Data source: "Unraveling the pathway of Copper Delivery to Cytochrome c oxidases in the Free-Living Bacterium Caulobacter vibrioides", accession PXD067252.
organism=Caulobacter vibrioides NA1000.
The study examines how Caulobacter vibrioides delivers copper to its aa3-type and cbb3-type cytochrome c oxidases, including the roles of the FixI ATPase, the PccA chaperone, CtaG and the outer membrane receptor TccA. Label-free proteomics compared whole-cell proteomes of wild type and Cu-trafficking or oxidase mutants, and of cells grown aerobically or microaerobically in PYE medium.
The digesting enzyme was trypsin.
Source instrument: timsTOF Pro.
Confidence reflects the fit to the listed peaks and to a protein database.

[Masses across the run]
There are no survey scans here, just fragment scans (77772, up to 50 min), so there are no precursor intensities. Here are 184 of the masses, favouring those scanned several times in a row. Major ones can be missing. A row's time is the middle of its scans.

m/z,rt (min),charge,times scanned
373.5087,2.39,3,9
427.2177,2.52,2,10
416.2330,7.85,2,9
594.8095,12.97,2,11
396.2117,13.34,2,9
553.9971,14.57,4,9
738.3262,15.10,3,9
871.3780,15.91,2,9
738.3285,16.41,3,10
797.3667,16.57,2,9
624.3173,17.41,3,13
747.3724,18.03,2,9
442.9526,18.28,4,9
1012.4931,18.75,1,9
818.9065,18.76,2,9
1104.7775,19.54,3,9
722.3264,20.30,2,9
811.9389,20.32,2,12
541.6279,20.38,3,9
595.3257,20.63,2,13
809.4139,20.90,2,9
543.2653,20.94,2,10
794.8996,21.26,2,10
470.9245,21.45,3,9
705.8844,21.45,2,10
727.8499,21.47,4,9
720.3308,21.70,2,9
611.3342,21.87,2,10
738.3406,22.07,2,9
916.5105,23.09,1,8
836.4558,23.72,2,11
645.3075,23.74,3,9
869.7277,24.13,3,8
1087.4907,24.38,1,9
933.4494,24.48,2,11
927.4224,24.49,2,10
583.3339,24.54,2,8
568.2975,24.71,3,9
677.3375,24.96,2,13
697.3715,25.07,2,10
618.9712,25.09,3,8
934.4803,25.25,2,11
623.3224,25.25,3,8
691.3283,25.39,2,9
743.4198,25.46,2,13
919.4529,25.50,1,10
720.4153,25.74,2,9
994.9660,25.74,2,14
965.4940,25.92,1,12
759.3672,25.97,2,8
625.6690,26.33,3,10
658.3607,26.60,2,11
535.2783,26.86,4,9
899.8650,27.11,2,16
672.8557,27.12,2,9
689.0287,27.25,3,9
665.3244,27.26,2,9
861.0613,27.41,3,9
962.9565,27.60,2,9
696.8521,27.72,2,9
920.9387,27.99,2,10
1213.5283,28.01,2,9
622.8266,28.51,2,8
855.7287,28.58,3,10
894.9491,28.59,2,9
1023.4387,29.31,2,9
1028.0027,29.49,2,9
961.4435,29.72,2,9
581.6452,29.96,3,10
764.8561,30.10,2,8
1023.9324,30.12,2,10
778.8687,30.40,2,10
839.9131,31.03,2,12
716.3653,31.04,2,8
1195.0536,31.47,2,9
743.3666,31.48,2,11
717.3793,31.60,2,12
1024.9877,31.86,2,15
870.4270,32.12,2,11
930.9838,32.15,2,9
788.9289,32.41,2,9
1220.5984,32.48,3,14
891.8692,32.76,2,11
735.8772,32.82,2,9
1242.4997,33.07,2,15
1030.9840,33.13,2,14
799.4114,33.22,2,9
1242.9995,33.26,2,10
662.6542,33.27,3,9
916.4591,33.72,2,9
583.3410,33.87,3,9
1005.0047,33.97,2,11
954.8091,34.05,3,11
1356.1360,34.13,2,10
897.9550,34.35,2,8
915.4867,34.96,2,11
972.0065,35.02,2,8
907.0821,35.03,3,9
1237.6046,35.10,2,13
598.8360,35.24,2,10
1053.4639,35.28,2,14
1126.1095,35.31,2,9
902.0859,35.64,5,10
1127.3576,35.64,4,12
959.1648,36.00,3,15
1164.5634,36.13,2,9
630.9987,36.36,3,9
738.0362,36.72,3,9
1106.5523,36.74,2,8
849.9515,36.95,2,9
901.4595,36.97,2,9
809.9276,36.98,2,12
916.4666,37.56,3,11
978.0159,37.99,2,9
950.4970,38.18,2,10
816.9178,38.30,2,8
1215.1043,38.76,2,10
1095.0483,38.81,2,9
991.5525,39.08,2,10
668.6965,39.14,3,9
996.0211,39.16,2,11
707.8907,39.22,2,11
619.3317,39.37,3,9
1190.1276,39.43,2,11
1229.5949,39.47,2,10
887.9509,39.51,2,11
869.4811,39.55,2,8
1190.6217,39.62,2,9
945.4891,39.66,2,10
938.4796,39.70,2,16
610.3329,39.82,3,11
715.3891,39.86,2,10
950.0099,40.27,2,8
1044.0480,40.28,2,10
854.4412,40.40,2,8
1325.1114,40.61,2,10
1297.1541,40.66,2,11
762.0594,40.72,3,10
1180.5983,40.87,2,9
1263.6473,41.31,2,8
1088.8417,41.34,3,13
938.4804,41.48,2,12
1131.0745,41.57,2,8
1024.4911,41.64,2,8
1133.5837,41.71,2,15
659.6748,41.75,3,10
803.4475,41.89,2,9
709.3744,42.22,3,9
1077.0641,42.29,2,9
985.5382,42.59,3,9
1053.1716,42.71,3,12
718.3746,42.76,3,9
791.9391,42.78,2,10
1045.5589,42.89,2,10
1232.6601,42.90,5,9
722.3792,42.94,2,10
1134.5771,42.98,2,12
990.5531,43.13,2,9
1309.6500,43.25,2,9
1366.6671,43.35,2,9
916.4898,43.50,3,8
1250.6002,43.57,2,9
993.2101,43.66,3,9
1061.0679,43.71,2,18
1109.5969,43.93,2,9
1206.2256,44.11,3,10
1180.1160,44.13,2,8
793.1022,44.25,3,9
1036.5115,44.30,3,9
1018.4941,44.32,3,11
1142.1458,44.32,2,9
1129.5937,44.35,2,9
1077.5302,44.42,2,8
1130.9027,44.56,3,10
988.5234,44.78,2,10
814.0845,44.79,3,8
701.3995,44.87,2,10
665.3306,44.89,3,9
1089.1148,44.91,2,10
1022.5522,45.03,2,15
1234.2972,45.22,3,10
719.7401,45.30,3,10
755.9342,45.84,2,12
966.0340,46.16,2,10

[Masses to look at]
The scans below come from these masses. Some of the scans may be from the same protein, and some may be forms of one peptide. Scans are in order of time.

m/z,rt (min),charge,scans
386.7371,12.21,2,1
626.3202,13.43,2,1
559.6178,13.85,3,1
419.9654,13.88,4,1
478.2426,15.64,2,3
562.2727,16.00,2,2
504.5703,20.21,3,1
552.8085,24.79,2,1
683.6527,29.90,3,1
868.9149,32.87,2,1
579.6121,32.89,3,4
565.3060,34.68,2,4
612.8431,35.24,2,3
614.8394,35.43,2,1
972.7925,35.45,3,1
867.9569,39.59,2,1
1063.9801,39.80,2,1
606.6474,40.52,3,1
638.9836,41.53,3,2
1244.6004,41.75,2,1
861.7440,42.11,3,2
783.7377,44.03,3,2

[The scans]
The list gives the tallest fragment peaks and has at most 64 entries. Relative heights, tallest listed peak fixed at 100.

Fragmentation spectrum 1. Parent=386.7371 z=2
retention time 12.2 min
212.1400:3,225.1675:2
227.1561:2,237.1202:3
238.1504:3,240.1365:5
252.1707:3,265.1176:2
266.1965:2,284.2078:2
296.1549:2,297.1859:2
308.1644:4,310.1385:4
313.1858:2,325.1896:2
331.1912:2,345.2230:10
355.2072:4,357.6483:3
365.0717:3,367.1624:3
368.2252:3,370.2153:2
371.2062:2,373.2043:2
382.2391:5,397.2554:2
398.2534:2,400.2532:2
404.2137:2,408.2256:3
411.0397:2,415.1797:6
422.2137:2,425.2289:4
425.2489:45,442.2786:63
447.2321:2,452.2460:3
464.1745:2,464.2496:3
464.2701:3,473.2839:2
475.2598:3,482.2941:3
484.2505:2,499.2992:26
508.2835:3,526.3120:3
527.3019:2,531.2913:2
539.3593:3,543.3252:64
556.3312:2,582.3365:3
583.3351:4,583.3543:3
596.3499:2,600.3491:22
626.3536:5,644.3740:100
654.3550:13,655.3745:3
Sequence: KTTPGLR (95%)
Peak annotations: 212.1400 [b2-H2O], 313.1858 [b3-H2O], 345.2230 [y3], 425.2489 [y4-NH3], 442.2786 [y4], 543.3252 [y5], 626.3536 [y6-H2O], 644.3740 [y6]

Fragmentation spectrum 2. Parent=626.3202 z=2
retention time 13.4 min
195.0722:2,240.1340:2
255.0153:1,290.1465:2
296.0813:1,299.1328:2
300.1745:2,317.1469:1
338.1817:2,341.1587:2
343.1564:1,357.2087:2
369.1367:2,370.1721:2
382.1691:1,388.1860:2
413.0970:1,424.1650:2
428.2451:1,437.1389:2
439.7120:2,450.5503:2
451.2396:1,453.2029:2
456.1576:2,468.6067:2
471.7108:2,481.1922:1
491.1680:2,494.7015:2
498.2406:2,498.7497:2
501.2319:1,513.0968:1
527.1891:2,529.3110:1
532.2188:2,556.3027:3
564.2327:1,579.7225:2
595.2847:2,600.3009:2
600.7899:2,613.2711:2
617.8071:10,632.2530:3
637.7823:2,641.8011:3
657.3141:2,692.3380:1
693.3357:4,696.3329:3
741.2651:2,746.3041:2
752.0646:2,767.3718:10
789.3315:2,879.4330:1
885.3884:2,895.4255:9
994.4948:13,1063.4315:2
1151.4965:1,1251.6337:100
Sequence: KEVQATQEYR (99%)
Peak annotations: 240.1340 [b2-H2O], 338.1817 [y2], 357.2087 [b3], 439.7120 [y7-NH3++], 556.3027 [b5], 595.2847 [y4], 617.8071 [p-NH3++], 696.3329 [y5], 767.3718 [y6], 895.4255 [y7], 994.4948 [y8], 1251.6337 [p]

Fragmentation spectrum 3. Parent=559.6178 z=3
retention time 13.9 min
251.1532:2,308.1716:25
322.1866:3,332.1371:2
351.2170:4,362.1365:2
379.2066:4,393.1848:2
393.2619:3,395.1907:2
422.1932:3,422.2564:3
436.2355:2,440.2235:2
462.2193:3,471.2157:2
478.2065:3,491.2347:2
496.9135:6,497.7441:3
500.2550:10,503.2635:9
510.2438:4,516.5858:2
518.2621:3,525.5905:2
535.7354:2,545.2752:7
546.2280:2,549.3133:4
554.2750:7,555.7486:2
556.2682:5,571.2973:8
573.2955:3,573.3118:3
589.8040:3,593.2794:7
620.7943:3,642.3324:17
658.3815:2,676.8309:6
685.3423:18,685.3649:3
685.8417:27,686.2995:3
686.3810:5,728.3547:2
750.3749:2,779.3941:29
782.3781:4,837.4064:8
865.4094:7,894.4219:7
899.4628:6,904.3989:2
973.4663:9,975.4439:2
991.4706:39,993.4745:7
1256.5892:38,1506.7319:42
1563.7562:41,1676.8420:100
Sequence: IGHIAGHPDHAASTHR (99%)
Peak annotations: 308.1716 [b3], 322.1866 [int HIA], 379.2066 [int GHIA], 500.2550 [y4], 518.2621 [b10++], 549.3133 [b6], 554.2750 [y5-NH3], 571.2973 [y5], 593.2794 [y11++], 642.3324 [y6], 658.3815 [a7], 676.8309 [y13-NH3++], 685.3423 [y13++], 685.8417 [y13++ isotope], 686.3810 [b7], 779.3941 [y7], 782.3781 [y15++], 894.4219 [y8], 973.4663 [y9-H2O], 991.4706 [y9], 1256.5892 [y12], 1506.7319 [y14], 1563.7562 [y15], 1676.8420 [p]

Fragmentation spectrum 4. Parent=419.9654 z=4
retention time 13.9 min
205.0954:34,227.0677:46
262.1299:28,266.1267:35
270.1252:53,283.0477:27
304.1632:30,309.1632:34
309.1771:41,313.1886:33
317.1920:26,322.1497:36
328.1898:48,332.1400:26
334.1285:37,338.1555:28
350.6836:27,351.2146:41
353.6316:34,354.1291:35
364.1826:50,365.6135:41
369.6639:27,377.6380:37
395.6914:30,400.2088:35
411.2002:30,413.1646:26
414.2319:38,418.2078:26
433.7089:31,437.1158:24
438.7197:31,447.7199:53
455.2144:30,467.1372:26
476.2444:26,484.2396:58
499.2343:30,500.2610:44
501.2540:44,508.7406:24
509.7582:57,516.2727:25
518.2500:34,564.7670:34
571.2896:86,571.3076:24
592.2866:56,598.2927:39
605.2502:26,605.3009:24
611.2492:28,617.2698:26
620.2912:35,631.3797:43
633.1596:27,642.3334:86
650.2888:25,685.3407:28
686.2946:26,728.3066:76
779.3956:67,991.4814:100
Same neutral mass as scan 3, in a different charge state and at about the same time. Recurring here: scan 3's b10++, y4, y5, y6, y7, y9 and y13++.
Sequence: IGHIAGHPDHAASTHR (99%)
Peak annotations: 266.1267 [int AGH], 447.7199 [y8++], 500.2610 [y4], 518.2500 [b10++], 564.7670 [y10++], 571.2896 [y5], 620.2912 [y12-NH3++], 642.3334 [y6], 685.3407 [y13++], 779.3956 [y7], 991.4814 [y9]

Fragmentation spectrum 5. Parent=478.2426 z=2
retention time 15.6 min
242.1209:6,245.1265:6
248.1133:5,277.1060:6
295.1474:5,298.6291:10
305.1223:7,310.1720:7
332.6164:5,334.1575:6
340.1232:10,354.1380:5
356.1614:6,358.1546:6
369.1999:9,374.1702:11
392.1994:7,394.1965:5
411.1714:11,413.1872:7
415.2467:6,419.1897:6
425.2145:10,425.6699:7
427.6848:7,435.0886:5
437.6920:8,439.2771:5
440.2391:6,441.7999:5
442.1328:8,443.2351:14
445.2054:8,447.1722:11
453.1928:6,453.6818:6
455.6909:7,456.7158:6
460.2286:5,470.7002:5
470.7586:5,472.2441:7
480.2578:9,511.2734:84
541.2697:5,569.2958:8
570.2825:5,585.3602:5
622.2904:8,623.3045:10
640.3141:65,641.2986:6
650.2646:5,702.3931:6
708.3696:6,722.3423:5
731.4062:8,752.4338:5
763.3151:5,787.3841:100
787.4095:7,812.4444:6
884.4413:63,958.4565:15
Sequence: APFEAAGHR (99%)
Peak annotations: 245.1265 [int PF], 295.1474 [y2-NH3], 356.1614 [int PFE-H2O], 369.1999 [y3], 374.1702 [int PFE], 394.1965 [y7++], 419.1897 [int FEAA], 440.2391 [y4], 445.2054 [b4], 511.2734 [y5], 640.3141 [y6], 787.3841 [y7], 884.4413 [y8]

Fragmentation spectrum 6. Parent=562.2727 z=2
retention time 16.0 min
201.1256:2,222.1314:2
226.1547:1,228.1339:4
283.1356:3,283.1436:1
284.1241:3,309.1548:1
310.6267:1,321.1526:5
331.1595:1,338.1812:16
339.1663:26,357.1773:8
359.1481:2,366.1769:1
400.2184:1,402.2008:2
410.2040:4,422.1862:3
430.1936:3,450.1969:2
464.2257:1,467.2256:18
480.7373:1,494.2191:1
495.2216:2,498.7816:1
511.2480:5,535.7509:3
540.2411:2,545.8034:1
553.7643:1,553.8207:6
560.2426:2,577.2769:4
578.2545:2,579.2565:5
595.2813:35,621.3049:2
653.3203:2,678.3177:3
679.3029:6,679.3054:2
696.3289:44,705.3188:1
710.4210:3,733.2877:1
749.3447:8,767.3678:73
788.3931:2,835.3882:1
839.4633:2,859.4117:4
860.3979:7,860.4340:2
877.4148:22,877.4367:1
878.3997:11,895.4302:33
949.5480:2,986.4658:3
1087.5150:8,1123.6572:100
Against scan 2, the neutral mass is about 128.10 Da lighter. The peaks in common include scan 2's y2, y4, y5, y6 and y7.
Sequence: EVQATQEYR (99%)
Peak annotations: 201.1256 [a2], 228.1339 [int VQ], 321.1526 [y2-NH3], 338.1812 [y2], 339.1663 [b3-H2O], 357.1773 [b3], 400.2184 [int VQAT], 410.2040 [b4-H2O], 430.1936 [int ATQE], 450.1969 [y3-NH3], 467.2256 [y3], 511.2480 [b5-H2O], 553.7643 [p-NH3++], 577.2769 [y4-H2O], 578.2545 [y4-NH3], 595.2813 [y4], 678.3177 [y5-H2O], 679.3054 [y5-NH3], 696.3289 [y5], 749.3447 [y6-H2O], 767.3678 [y6], 877.4148 [y7-H2O], 878.3997 [y7-NH3], 895.4302 [y7]

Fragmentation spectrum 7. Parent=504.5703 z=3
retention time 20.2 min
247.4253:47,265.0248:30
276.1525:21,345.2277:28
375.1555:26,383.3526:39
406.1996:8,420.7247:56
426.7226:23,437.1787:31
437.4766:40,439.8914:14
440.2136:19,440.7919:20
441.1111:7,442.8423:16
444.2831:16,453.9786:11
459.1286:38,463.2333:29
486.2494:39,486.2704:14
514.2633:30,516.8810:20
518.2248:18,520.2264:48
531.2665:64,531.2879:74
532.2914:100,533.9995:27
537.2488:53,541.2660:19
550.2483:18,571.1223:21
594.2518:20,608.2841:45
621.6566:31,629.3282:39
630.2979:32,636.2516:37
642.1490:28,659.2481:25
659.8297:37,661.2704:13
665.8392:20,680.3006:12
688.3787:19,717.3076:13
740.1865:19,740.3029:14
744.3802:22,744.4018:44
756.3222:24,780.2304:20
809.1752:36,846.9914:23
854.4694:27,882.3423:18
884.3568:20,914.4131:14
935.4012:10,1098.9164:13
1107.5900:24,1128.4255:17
Sequence: DNHVAAC[+57.0215]GGVGEAVR (90%)
Peak annotations: 345.2277 [y3], 514.2633 [y5-NH3], 520.2264 [b5-NH3], 531.2879 [y5], 537.2488 [b5], 608.2841 [b6], 744.4018 [y8], 882.3423 [b9]

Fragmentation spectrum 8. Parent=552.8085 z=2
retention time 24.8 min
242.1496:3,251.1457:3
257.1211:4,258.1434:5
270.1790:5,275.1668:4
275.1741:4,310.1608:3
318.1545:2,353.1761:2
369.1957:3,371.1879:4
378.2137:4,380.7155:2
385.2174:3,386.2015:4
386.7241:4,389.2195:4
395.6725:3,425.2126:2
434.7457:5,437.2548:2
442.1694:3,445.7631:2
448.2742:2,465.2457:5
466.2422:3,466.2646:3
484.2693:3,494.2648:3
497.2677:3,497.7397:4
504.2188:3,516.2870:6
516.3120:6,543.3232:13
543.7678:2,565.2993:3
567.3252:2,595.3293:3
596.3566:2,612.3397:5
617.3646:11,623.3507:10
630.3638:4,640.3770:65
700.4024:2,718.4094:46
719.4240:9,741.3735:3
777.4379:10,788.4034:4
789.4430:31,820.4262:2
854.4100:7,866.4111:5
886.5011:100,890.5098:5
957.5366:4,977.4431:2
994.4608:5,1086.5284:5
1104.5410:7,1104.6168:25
Sequence: DVIHPPATVR (90%)
Peak annotations: 389.2195 [y7++], 437.2548 [y8-NH3++], 445.7631 [y8++], 465.2457 [b4], 466.2646 [int PPATV], 543.3232 [y5], 623.3507 [y6-NH3], 640.3770 [y6], 777.4379 [y7], 890.5098 [y8], 1104.6168 [p]

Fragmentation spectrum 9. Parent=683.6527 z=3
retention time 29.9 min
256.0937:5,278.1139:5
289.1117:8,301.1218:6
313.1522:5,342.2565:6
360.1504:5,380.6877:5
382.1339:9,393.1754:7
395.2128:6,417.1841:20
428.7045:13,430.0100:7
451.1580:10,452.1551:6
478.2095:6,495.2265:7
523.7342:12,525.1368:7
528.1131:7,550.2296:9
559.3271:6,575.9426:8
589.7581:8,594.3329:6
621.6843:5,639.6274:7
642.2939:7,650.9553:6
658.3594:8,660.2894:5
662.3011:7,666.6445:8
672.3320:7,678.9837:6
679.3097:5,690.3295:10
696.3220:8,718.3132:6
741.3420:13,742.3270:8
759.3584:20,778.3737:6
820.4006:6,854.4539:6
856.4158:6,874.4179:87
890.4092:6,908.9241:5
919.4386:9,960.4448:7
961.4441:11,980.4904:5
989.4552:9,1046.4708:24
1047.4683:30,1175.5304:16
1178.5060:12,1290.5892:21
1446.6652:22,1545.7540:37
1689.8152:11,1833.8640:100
Sequence: SQGSGSVGVLMGDPSGGYHTR (99%)
Peak annotations: 256.0937 [b3-NH3], 278.1139 [int GGY], 289.1117 [int GSGS], 360.1504 [b4], 395.2128 [y3-H2O], 428.7045 [y8-H2O++], 495.2265 [y9++], 523.7342 [y10++], 642.2939 [b8-H2O], 660.2894 [b8], 672.3320 [y6-H2O], 690.3295 [y6], 741.3420 [b9-H2O], 742.3270 [b9-NH3], 759.3584 [b9], 856.4158 [y8-H2O], 874.4179 [y8], 908.9241 [y19-NH3++], 989.4552 [y9], 1046.4708 [y10], 1047.4683 [y10 isotope], 1175.5304 [b13], 1290.5892 [y12], 1446.6652 [y14], 1545.7540 [y15], 1689.8152 [y17], 1833.8640 [y19]

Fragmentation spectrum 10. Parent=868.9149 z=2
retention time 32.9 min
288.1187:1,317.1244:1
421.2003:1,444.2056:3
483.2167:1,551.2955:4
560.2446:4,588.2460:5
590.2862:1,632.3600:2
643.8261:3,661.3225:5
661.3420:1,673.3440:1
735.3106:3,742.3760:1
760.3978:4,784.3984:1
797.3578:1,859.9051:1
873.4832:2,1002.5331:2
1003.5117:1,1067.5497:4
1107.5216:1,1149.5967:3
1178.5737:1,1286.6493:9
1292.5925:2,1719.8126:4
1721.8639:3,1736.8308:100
Sequence: GETYHFELVANETAR (99%)
Peak annotations: 288.1187 [b3], 560.2446 [a5], 588.2460 [b5], 590.2862 [y5], 643.8261 [y11++], 661.3225 [y6], 735.3106 [b6], 742.3760 [y7-H2O], 760.3978 [y7], 859.9051 [p-H2O++], 873.4832 [y8], 1002.5331 [y9], 1149.5967 [y10], 1286.6493 [y11], 1736.8308 [p]

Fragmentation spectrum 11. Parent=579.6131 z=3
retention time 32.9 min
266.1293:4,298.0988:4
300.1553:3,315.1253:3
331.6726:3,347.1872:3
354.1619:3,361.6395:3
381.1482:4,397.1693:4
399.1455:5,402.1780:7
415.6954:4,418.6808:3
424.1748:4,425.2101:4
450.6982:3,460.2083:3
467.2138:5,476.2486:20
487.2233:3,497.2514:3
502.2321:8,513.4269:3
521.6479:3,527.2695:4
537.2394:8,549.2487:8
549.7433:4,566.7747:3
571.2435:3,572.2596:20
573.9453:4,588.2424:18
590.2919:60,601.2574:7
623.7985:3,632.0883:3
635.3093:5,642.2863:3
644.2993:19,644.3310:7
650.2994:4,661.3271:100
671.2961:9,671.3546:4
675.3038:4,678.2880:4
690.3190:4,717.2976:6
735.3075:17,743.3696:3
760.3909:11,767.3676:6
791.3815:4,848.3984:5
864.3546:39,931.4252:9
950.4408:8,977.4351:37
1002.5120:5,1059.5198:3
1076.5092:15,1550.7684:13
The same neutral mass as scan 10, at another charge and at about the same time. Recurring here: scan 10's b5, b6, y5, y6, y7 and y9.
Sequence: GETYHFELVANETAR (99%)
Peak annotations: 402.1780 [int TYH], 476.2486 [y4], 549.2487 [int TYHF], 573.9453 [p-NH3+++], 588.2424 [b5], 590.2919 [y5], 635.3093 [y11-NH3++], 644.2993 [y6-NH3], 661.3271 [y6], 717.2976 [b6-H2O], 735.3075 [b6], 743.3696 [y7-NH3], 760.3909 [y7], 767.3676 [y13-NH3++], 864.3546 [b7], 977.4351 [b8], 1002.5120 [y9], 1076.5092 [b9], 1550.7684 [y13]

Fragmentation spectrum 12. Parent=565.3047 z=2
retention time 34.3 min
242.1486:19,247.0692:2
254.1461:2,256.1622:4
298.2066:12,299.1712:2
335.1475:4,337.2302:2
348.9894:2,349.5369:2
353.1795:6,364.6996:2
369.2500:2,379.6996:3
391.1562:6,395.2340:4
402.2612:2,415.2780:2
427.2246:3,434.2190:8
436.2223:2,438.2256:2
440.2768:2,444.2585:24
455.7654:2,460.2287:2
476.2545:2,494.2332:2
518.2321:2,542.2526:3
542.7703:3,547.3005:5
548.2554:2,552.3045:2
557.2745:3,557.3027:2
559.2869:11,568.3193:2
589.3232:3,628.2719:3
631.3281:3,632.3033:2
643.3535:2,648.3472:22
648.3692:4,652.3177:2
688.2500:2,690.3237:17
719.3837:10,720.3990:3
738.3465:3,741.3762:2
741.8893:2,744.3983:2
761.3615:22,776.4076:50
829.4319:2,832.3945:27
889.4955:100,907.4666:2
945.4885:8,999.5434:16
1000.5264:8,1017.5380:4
Sequence: LALAAMDPTAR (99%)
Peak annotations: 298.2066 [b3], 369.2500 [b4], 427.2246 [y4-NH3], 444.2585 [y4], 542.2526 [y5-NH3], 559.2869 [y5], 690.3237 [y6], 761.3615 [y7], 832.3945 [y8], 945.4885 [y9]
Likely also present: IQLGATLVC[+57.0215]R (2+), giving 242.1486 [b2], 335.1475 [y2], 434.2190 [y3], 547.3005 [y4], 648.3472 [y5], 719.3837 [y6], 776.4076 [y7], 889.4955 [y8]

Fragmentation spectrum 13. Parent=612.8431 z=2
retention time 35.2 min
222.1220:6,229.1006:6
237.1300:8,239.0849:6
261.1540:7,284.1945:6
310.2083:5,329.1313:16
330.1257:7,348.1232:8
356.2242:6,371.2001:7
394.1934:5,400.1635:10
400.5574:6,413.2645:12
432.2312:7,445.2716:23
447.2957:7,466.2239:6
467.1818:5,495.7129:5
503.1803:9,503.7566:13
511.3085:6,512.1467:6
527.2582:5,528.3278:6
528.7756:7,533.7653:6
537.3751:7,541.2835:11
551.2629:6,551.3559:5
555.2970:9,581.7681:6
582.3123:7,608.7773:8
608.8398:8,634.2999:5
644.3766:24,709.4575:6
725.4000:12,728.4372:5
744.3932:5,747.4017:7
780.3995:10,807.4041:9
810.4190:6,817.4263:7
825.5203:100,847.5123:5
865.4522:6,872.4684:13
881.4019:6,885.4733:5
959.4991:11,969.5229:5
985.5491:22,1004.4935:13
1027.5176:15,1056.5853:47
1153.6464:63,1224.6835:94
Sequence: APAC[+57.0215]PVLAIAGGK (99%)
Peak annotations: 222.1220 [b3-H2O], 261.1540 [y3], 284.1945 [int VLA], 356.2242 [y8-NH3++], 400.1635 [b4], 413.2645 [y9++], 445.2716 [y5], 780.3995 [b8], 825.5203 [y9], 985.5491 [y10], 1056.5853 [y11], 1153.6464 [y12]

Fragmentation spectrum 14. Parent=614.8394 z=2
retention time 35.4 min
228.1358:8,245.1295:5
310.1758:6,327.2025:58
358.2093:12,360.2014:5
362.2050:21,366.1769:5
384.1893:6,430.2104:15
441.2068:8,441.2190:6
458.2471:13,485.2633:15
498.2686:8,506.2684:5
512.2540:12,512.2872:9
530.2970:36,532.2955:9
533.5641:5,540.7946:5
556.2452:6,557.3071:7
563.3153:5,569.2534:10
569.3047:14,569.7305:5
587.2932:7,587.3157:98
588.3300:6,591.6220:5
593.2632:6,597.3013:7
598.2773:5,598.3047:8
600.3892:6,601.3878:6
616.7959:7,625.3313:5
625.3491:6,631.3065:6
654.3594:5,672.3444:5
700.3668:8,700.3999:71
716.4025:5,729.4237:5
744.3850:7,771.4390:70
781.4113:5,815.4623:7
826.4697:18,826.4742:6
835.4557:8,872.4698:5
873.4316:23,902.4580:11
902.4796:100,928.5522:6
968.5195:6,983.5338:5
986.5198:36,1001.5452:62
Sequence: NLVMALGPAGTGK (99%)
Peak annotations: 228.1358 [b2], 310.1758 [b3-NH3], 327.2025 [b3], 362.2050 [y4], 384.1893 [int PAGTG], 441.2190 [b4-NH3], 458.2471 [b4], 512.2540 [b5-NH3], 512.2872 [y6-H2O], 530.2970 [y6], 569.3047 [y7-H2O], 587.3157 [y7], 625.3313 [b6-NH3], 700.3999 [y8], 771.4390 [y9], 902.4796 [y10], 983.5338 [y11-H2O], 1001.5452 [y11]

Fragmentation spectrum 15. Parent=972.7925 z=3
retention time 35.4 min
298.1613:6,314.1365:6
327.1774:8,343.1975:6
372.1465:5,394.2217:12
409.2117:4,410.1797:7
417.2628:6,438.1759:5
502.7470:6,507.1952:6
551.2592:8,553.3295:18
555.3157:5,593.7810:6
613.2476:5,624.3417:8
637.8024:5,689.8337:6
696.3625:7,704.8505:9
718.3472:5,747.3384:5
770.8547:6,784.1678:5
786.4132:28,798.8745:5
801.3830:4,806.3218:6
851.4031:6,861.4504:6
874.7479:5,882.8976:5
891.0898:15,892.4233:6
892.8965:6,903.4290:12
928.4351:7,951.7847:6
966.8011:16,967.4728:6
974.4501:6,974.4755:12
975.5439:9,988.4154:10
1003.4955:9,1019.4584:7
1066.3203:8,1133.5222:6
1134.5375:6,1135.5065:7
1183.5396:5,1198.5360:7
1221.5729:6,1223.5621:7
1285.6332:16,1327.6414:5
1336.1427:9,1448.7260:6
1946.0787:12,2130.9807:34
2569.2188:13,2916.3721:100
Sequence: VM[+15.9949]TPDLIGHDGASSAAGVSMTDYAHQIR (90%)
Peak annotations: 314.1365 [int TPD], 394.2217 [y6++], 553.3295 [y4], 786.4132 [b7], 798.8745 [b17++], 966.8011 [p-H2O+++], 1003.4955 [y8], 1134.5375 [y9], 1221.5729 [y10], 1223.5621 [b12], 2130.9807 [y21], 2569.2188 [y25], 2916.3721 [p]

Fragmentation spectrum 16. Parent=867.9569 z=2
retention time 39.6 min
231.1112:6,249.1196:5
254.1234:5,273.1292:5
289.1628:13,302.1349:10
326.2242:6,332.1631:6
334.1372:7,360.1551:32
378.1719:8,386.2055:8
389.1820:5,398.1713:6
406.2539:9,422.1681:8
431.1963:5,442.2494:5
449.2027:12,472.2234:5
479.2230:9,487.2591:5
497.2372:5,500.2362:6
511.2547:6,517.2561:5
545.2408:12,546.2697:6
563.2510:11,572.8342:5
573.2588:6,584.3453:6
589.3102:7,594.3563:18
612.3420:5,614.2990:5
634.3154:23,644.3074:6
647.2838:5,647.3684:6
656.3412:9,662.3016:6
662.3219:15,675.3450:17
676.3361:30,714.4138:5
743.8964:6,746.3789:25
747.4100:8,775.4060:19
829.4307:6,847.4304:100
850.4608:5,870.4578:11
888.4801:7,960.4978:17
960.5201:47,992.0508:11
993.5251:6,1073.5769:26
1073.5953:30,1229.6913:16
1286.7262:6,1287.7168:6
Sequence: FTEAGGVLLTASAIDGGR (99%)
Peak annotations: 231.1112 [b2-H2O], 249.1196 [b2], 289.1628 [y3], 302.1349 [int TEA], 360.1551 [b3-H2O], 378.1719 [b3], 431.1963 [b4-H2O], 449.2027 [b4], 545.2408 [b6-H2O], 563.2510 [b6], 644.3074 [b7-H2O], 662.3219 [b7], 675.3450 [y7], 743.8964 [y16++], 746.3789 [y8], 747.4100 [a8], 775.4060 [b8], 829.4307 [y9-H2O], 847.4304 [y9], 870.4578 [b9-H2O], 888.4801 [b9], 960.5201 [y10], 1073.5953 [y11], 1229.6913 [y13], 1286.7262 [y14]

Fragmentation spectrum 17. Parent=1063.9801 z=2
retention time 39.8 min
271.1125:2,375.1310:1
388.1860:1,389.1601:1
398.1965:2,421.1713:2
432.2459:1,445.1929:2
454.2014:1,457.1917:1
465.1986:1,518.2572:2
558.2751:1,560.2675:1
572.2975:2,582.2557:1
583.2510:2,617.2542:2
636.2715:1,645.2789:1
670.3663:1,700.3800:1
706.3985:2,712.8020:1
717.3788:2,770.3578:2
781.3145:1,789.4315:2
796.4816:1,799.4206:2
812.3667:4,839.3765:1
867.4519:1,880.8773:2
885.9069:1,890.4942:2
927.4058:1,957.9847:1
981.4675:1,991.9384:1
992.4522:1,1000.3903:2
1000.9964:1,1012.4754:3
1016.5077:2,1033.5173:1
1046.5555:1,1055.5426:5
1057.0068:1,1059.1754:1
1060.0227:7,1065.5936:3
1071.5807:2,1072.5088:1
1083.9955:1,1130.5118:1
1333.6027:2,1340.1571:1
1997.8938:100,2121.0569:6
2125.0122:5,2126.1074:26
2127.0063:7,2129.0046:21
Sequence: no reliable match

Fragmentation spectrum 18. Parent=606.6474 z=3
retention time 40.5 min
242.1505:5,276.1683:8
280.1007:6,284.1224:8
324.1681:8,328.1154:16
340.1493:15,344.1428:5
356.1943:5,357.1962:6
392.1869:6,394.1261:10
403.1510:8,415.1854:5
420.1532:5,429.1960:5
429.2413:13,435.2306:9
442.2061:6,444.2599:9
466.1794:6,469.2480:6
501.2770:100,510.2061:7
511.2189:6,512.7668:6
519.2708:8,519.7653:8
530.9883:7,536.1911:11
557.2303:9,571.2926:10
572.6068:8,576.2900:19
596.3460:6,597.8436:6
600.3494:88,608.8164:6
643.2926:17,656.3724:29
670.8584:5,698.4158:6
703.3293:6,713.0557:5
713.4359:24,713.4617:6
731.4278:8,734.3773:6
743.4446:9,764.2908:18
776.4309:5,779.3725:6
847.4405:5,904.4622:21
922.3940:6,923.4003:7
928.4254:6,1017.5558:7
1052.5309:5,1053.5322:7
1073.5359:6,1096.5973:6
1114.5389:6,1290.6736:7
Sequence: VEDLADYDAIIVGAPTR (99%)
Peak annotations: 276.1683 [y2], 344.1428 [b3], 356.1943 [y3-NH3], 394.1261 [int DYD], 415.1854 [int DLAD], 444.2599 [y4], 501.2770 [y5], 600.3494 [y6], 643.2926 [b6], 713.4359 [y7], 1290.6736 [y12]

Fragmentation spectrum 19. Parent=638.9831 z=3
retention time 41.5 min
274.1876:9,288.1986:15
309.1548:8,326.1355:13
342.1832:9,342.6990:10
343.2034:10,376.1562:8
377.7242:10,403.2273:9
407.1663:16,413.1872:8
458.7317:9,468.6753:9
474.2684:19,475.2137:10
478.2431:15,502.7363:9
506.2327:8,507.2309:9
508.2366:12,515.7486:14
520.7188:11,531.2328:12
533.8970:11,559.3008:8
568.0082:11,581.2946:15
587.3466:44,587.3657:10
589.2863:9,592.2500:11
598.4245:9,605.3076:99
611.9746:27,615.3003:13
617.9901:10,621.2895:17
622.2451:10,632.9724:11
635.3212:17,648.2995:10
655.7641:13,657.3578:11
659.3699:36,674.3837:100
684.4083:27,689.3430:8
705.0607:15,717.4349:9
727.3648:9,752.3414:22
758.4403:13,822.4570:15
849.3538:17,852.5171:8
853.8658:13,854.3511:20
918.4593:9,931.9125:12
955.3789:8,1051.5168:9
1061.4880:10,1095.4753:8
Sequence: HGPDVVM[+15.9949]LDNFSLADLR (99%)
Peak annotations: 288.1986 [y2], 376.1562 [int M[+15.9949]LD], 403.2273 [y3], 407.1663 [b4], 474.2684 [y4], 478.2431 [a5], 506.2327 [b5], 587.3466 [y5], 605.3076 [b6], 621.2895 [b11++], 632.9724 [p-H2O+++], 657.3578 [y6-NH3], 674.3837 [y6], 752.3414 [b7], 918.4593 [y8-NH3]

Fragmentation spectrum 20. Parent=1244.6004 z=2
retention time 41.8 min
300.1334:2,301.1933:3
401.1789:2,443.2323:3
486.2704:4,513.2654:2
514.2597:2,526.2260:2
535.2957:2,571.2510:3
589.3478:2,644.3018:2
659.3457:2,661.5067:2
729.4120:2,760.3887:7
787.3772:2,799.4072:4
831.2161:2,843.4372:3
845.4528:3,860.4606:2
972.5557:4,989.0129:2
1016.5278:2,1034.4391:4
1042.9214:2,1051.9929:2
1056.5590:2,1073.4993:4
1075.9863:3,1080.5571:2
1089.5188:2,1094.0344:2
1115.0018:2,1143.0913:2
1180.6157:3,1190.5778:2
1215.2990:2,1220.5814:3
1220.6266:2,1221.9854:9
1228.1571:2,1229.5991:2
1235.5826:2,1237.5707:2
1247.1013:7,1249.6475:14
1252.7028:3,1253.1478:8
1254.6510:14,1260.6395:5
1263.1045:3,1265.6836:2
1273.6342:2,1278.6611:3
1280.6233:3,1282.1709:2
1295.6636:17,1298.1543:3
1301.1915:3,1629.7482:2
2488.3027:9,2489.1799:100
Sequence: TLNNAFVVIDEAQNC[+57.0215]TYM[+15.9949]QLK (90%)
Peak annotations: 301.1933 [a3], 443.2323 [b4], 486.2704 [a5], 514.2597 [b5], 535.2957 [y4], 644.3018 [b6-NH3], 760.3887 [b7], 799.4072 [y6], 972.5557 [b9], 1073.4993 [y8], 1235.5826 [p-H2O++], 1629.7482 [y13]

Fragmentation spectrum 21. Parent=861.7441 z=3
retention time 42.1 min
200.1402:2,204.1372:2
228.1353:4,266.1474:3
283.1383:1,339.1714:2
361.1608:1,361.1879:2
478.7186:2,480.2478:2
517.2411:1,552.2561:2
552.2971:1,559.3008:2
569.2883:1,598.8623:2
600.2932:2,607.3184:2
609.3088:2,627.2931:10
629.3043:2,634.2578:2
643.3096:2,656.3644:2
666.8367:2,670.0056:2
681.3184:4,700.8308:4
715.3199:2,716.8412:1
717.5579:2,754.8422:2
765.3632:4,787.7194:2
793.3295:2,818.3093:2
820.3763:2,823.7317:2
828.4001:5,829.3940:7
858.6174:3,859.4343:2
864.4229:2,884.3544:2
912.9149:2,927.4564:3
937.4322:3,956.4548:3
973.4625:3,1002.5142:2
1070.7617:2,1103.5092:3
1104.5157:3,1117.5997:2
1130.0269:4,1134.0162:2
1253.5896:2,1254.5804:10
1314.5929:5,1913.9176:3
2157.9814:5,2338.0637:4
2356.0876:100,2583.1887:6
Sequence: unknown

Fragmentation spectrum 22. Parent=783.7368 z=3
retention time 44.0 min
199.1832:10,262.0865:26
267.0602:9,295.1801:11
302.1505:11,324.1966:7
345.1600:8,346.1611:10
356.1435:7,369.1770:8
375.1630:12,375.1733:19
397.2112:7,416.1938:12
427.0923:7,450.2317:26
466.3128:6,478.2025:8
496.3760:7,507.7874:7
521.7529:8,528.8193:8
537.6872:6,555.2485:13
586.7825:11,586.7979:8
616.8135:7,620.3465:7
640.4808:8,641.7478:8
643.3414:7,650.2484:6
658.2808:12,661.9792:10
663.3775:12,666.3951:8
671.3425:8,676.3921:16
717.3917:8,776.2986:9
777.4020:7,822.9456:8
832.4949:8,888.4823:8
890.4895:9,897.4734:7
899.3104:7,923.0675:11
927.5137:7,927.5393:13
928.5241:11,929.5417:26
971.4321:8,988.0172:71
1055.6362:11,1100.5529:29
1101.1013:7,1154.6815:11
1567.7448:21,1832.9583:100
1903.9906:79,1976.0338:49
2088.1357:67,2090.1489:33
Sequence: TC[+57.0215]LAAGMDDFLVKPLTQEALR (99%)
Peak annotations: 262.0865 [b2], 345.1600 [int C[+57.0215]LA], 375.1733 [b3], 416.1938 [int C[+57.0215]LAA], 717.3917 [y6], 822.9456 [y14++], 888.4823 [y15++], 927.5137 [y8], 988.0172 [y18++], 1055.6362 [y9], 1154.6815 [y10], 1832.9583 [y16], 1903.9906 [y17], 2088.1357 [y19]

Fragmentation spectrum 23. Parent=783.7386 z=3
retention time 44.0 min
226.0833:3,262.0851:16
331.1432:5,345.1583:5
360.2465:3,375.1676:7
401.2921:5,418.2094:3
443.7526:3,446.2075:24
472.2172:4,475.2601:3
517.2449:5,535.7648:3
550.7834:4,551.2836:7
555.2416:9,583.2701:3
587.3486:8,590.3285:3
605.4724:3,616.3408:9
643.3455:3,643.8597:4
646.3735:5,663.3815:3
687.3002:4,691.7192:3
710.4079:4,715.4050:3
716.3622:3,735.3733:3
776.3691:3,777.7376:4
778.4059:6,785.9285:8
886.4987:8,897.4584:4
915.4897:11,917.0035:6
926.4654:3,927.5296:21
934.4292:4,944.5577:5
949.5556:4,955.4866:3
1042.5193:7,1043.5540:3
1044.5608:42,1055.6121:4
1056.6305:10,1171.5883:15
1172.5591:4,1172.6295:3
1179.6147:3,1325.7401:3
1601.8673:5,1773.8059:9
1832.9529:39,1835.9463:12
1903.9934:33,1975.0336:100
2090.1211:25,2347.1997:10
Same precursor as scan 22 and at about the same time. Shared peaks include scan 22's b2, b3, y8, y16 and y17.
Sequence: TC[+57.0215]LAAGMDDFLVKPLTQEALR (90%)
Peak annotations: 262.0851 [b2], 331.1432 [int AAGM], 345.1583 [int C[+57.0215]LA], 375.1676 [b3], 418.2094 [a4], 446.2075 [b4], 517.2449 [b5], 616.3408 [y5], 687.3002 [b7-H2O], 777.7376 [p-H2O+++], 927.5296 [y8], 1044.5608 [y19++], 1055.6121 [y9], 1832.9529 [y16], 1903.9934 [y17], 1975.0336 [y18]

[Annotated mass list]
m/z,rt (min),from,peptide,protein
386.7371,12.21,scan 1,KTTPGLR,Probable nicotinate-nucleotide pyrophosphorylase [carboxylating] (A0A0H3CB69)
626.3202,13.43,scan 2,KEVQATQEYR,DUF4112 domain-containing protein (A0A0H3CAQ1)
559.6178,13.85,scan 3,IGHIAGHPDHAASTHR,LacI-family transcriptional regulator (A0A0H3C5A4)
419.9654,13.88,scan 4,IGHIAGHPDHAASTHR,LacI-family transcriptional regulator (A0A0H3C5A4)
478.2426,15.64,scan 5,APFEAAGHR,Esterase lipase family protein (A0A0H3CDN8)
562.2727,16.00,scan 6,EVQATQEYR,DUF4112 domain-containing protein (A0A0H3CAQ1)
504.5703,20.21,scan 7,DNHVAAC[+57.0215]GGVGEAVR,Probable nicotinate-nucleotide pyrophosphorylase [carboxylating] (A0A0H3CB69)
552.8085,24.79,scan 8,DVIHPPATVR,Esterase lipase family protein (A0A0H3CDN8)
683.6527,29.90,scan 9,SQGSGSVGVLMGDPSGGYHTR,LacI-family transcriptional regulator (A0A0H3C5A4)
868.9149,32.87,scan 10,GETYHFELVANETAR,ribH2
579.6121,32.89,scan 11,GETYHFELVANETAR,ribH2
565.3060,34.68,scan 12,LALAAMDPTAR,Probable nicotinate-nucleotide pyrophosphorylase [carboxylating] (A0A0H3CB69)
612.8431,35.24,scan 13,APAC[+57.0215]PVLAIAGGK,Esterase lipase family protein (A0A0H3CDN8)
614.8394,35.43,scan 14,NLVMALGPAGTGK,PhoH-like protein (A0A0H3C9V0)
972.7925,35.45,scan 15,VM[+15.9949]TPDLIGHDGASSAAGVSMTDYAHQIR,Esterase lipase family protein (A0A0H3CDN8)
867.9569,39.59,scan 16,FTEAGGVLLTASAIDGGR,shkA
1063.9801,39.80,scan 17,unlabelled,-
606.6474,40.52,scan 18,VEDLADYDAIIVGAPTR,CCNA_00833
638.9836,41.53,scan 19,HGPDVVM[+15.9949]LDNFSLADLR,Probable nicotinate-nucleotide pyrophosphorylase [carboxylating] (A0A0H3CB69)
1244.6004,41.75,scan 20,TLNNAFVVIDEAQNC[+57.0215]TYM[+15.9949]QLK,PhoH-like protein (A0A0H3C9V0)
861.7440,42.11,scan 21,unlabelled,-
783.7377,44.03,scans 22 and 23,TC[+57.0215]LAAGMDDFLVKPLTQEALR,shkA

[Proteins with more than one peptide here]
- Scans 1, 7, 12 and 19: 4 peptides of Probable nicotinate-nucleotide pyrophosphorylase [carboxylating] (CCNA_03009, A0A0H3CB69). These scans cover residues 61-71, 138-144, 171-185 and 213-229 of its 282 residues.
- Scans 2 and 6: 2 peptides of DUF4112 domain-containing protein (CCNA_02461, A0A0H3CAQ1). These scans cover residues 126-135 of its 154 residues.
- Scans 3, 4 and 9: 2 peptides of LacI-family transcriptional regulator (CCNA_01020, A0A0H3C5A4). These scans cover residues 56-76 and 181-196 of its 347 residues.
- Scans 5, 8, 13 and 15: 4 peptides of Esterase lipase family protein (CCNA_03555, A0A0H3CDN8). These scans cover residues 23-59 and 182-204 of its 249 residues.
- Scans 14 and 20: 2 peptides of PhoH-like protein (CCNA_02727, A0A0H3C9V0). These scans cover residues 79-91 and 176-196 of its 262 residues.
- Scans 16, 22 and 23: 2 peptides of histidine kinase (shkA, A0A0H3C5A3). These scans cover residues 143-160 and 468-488 of its 514 residues.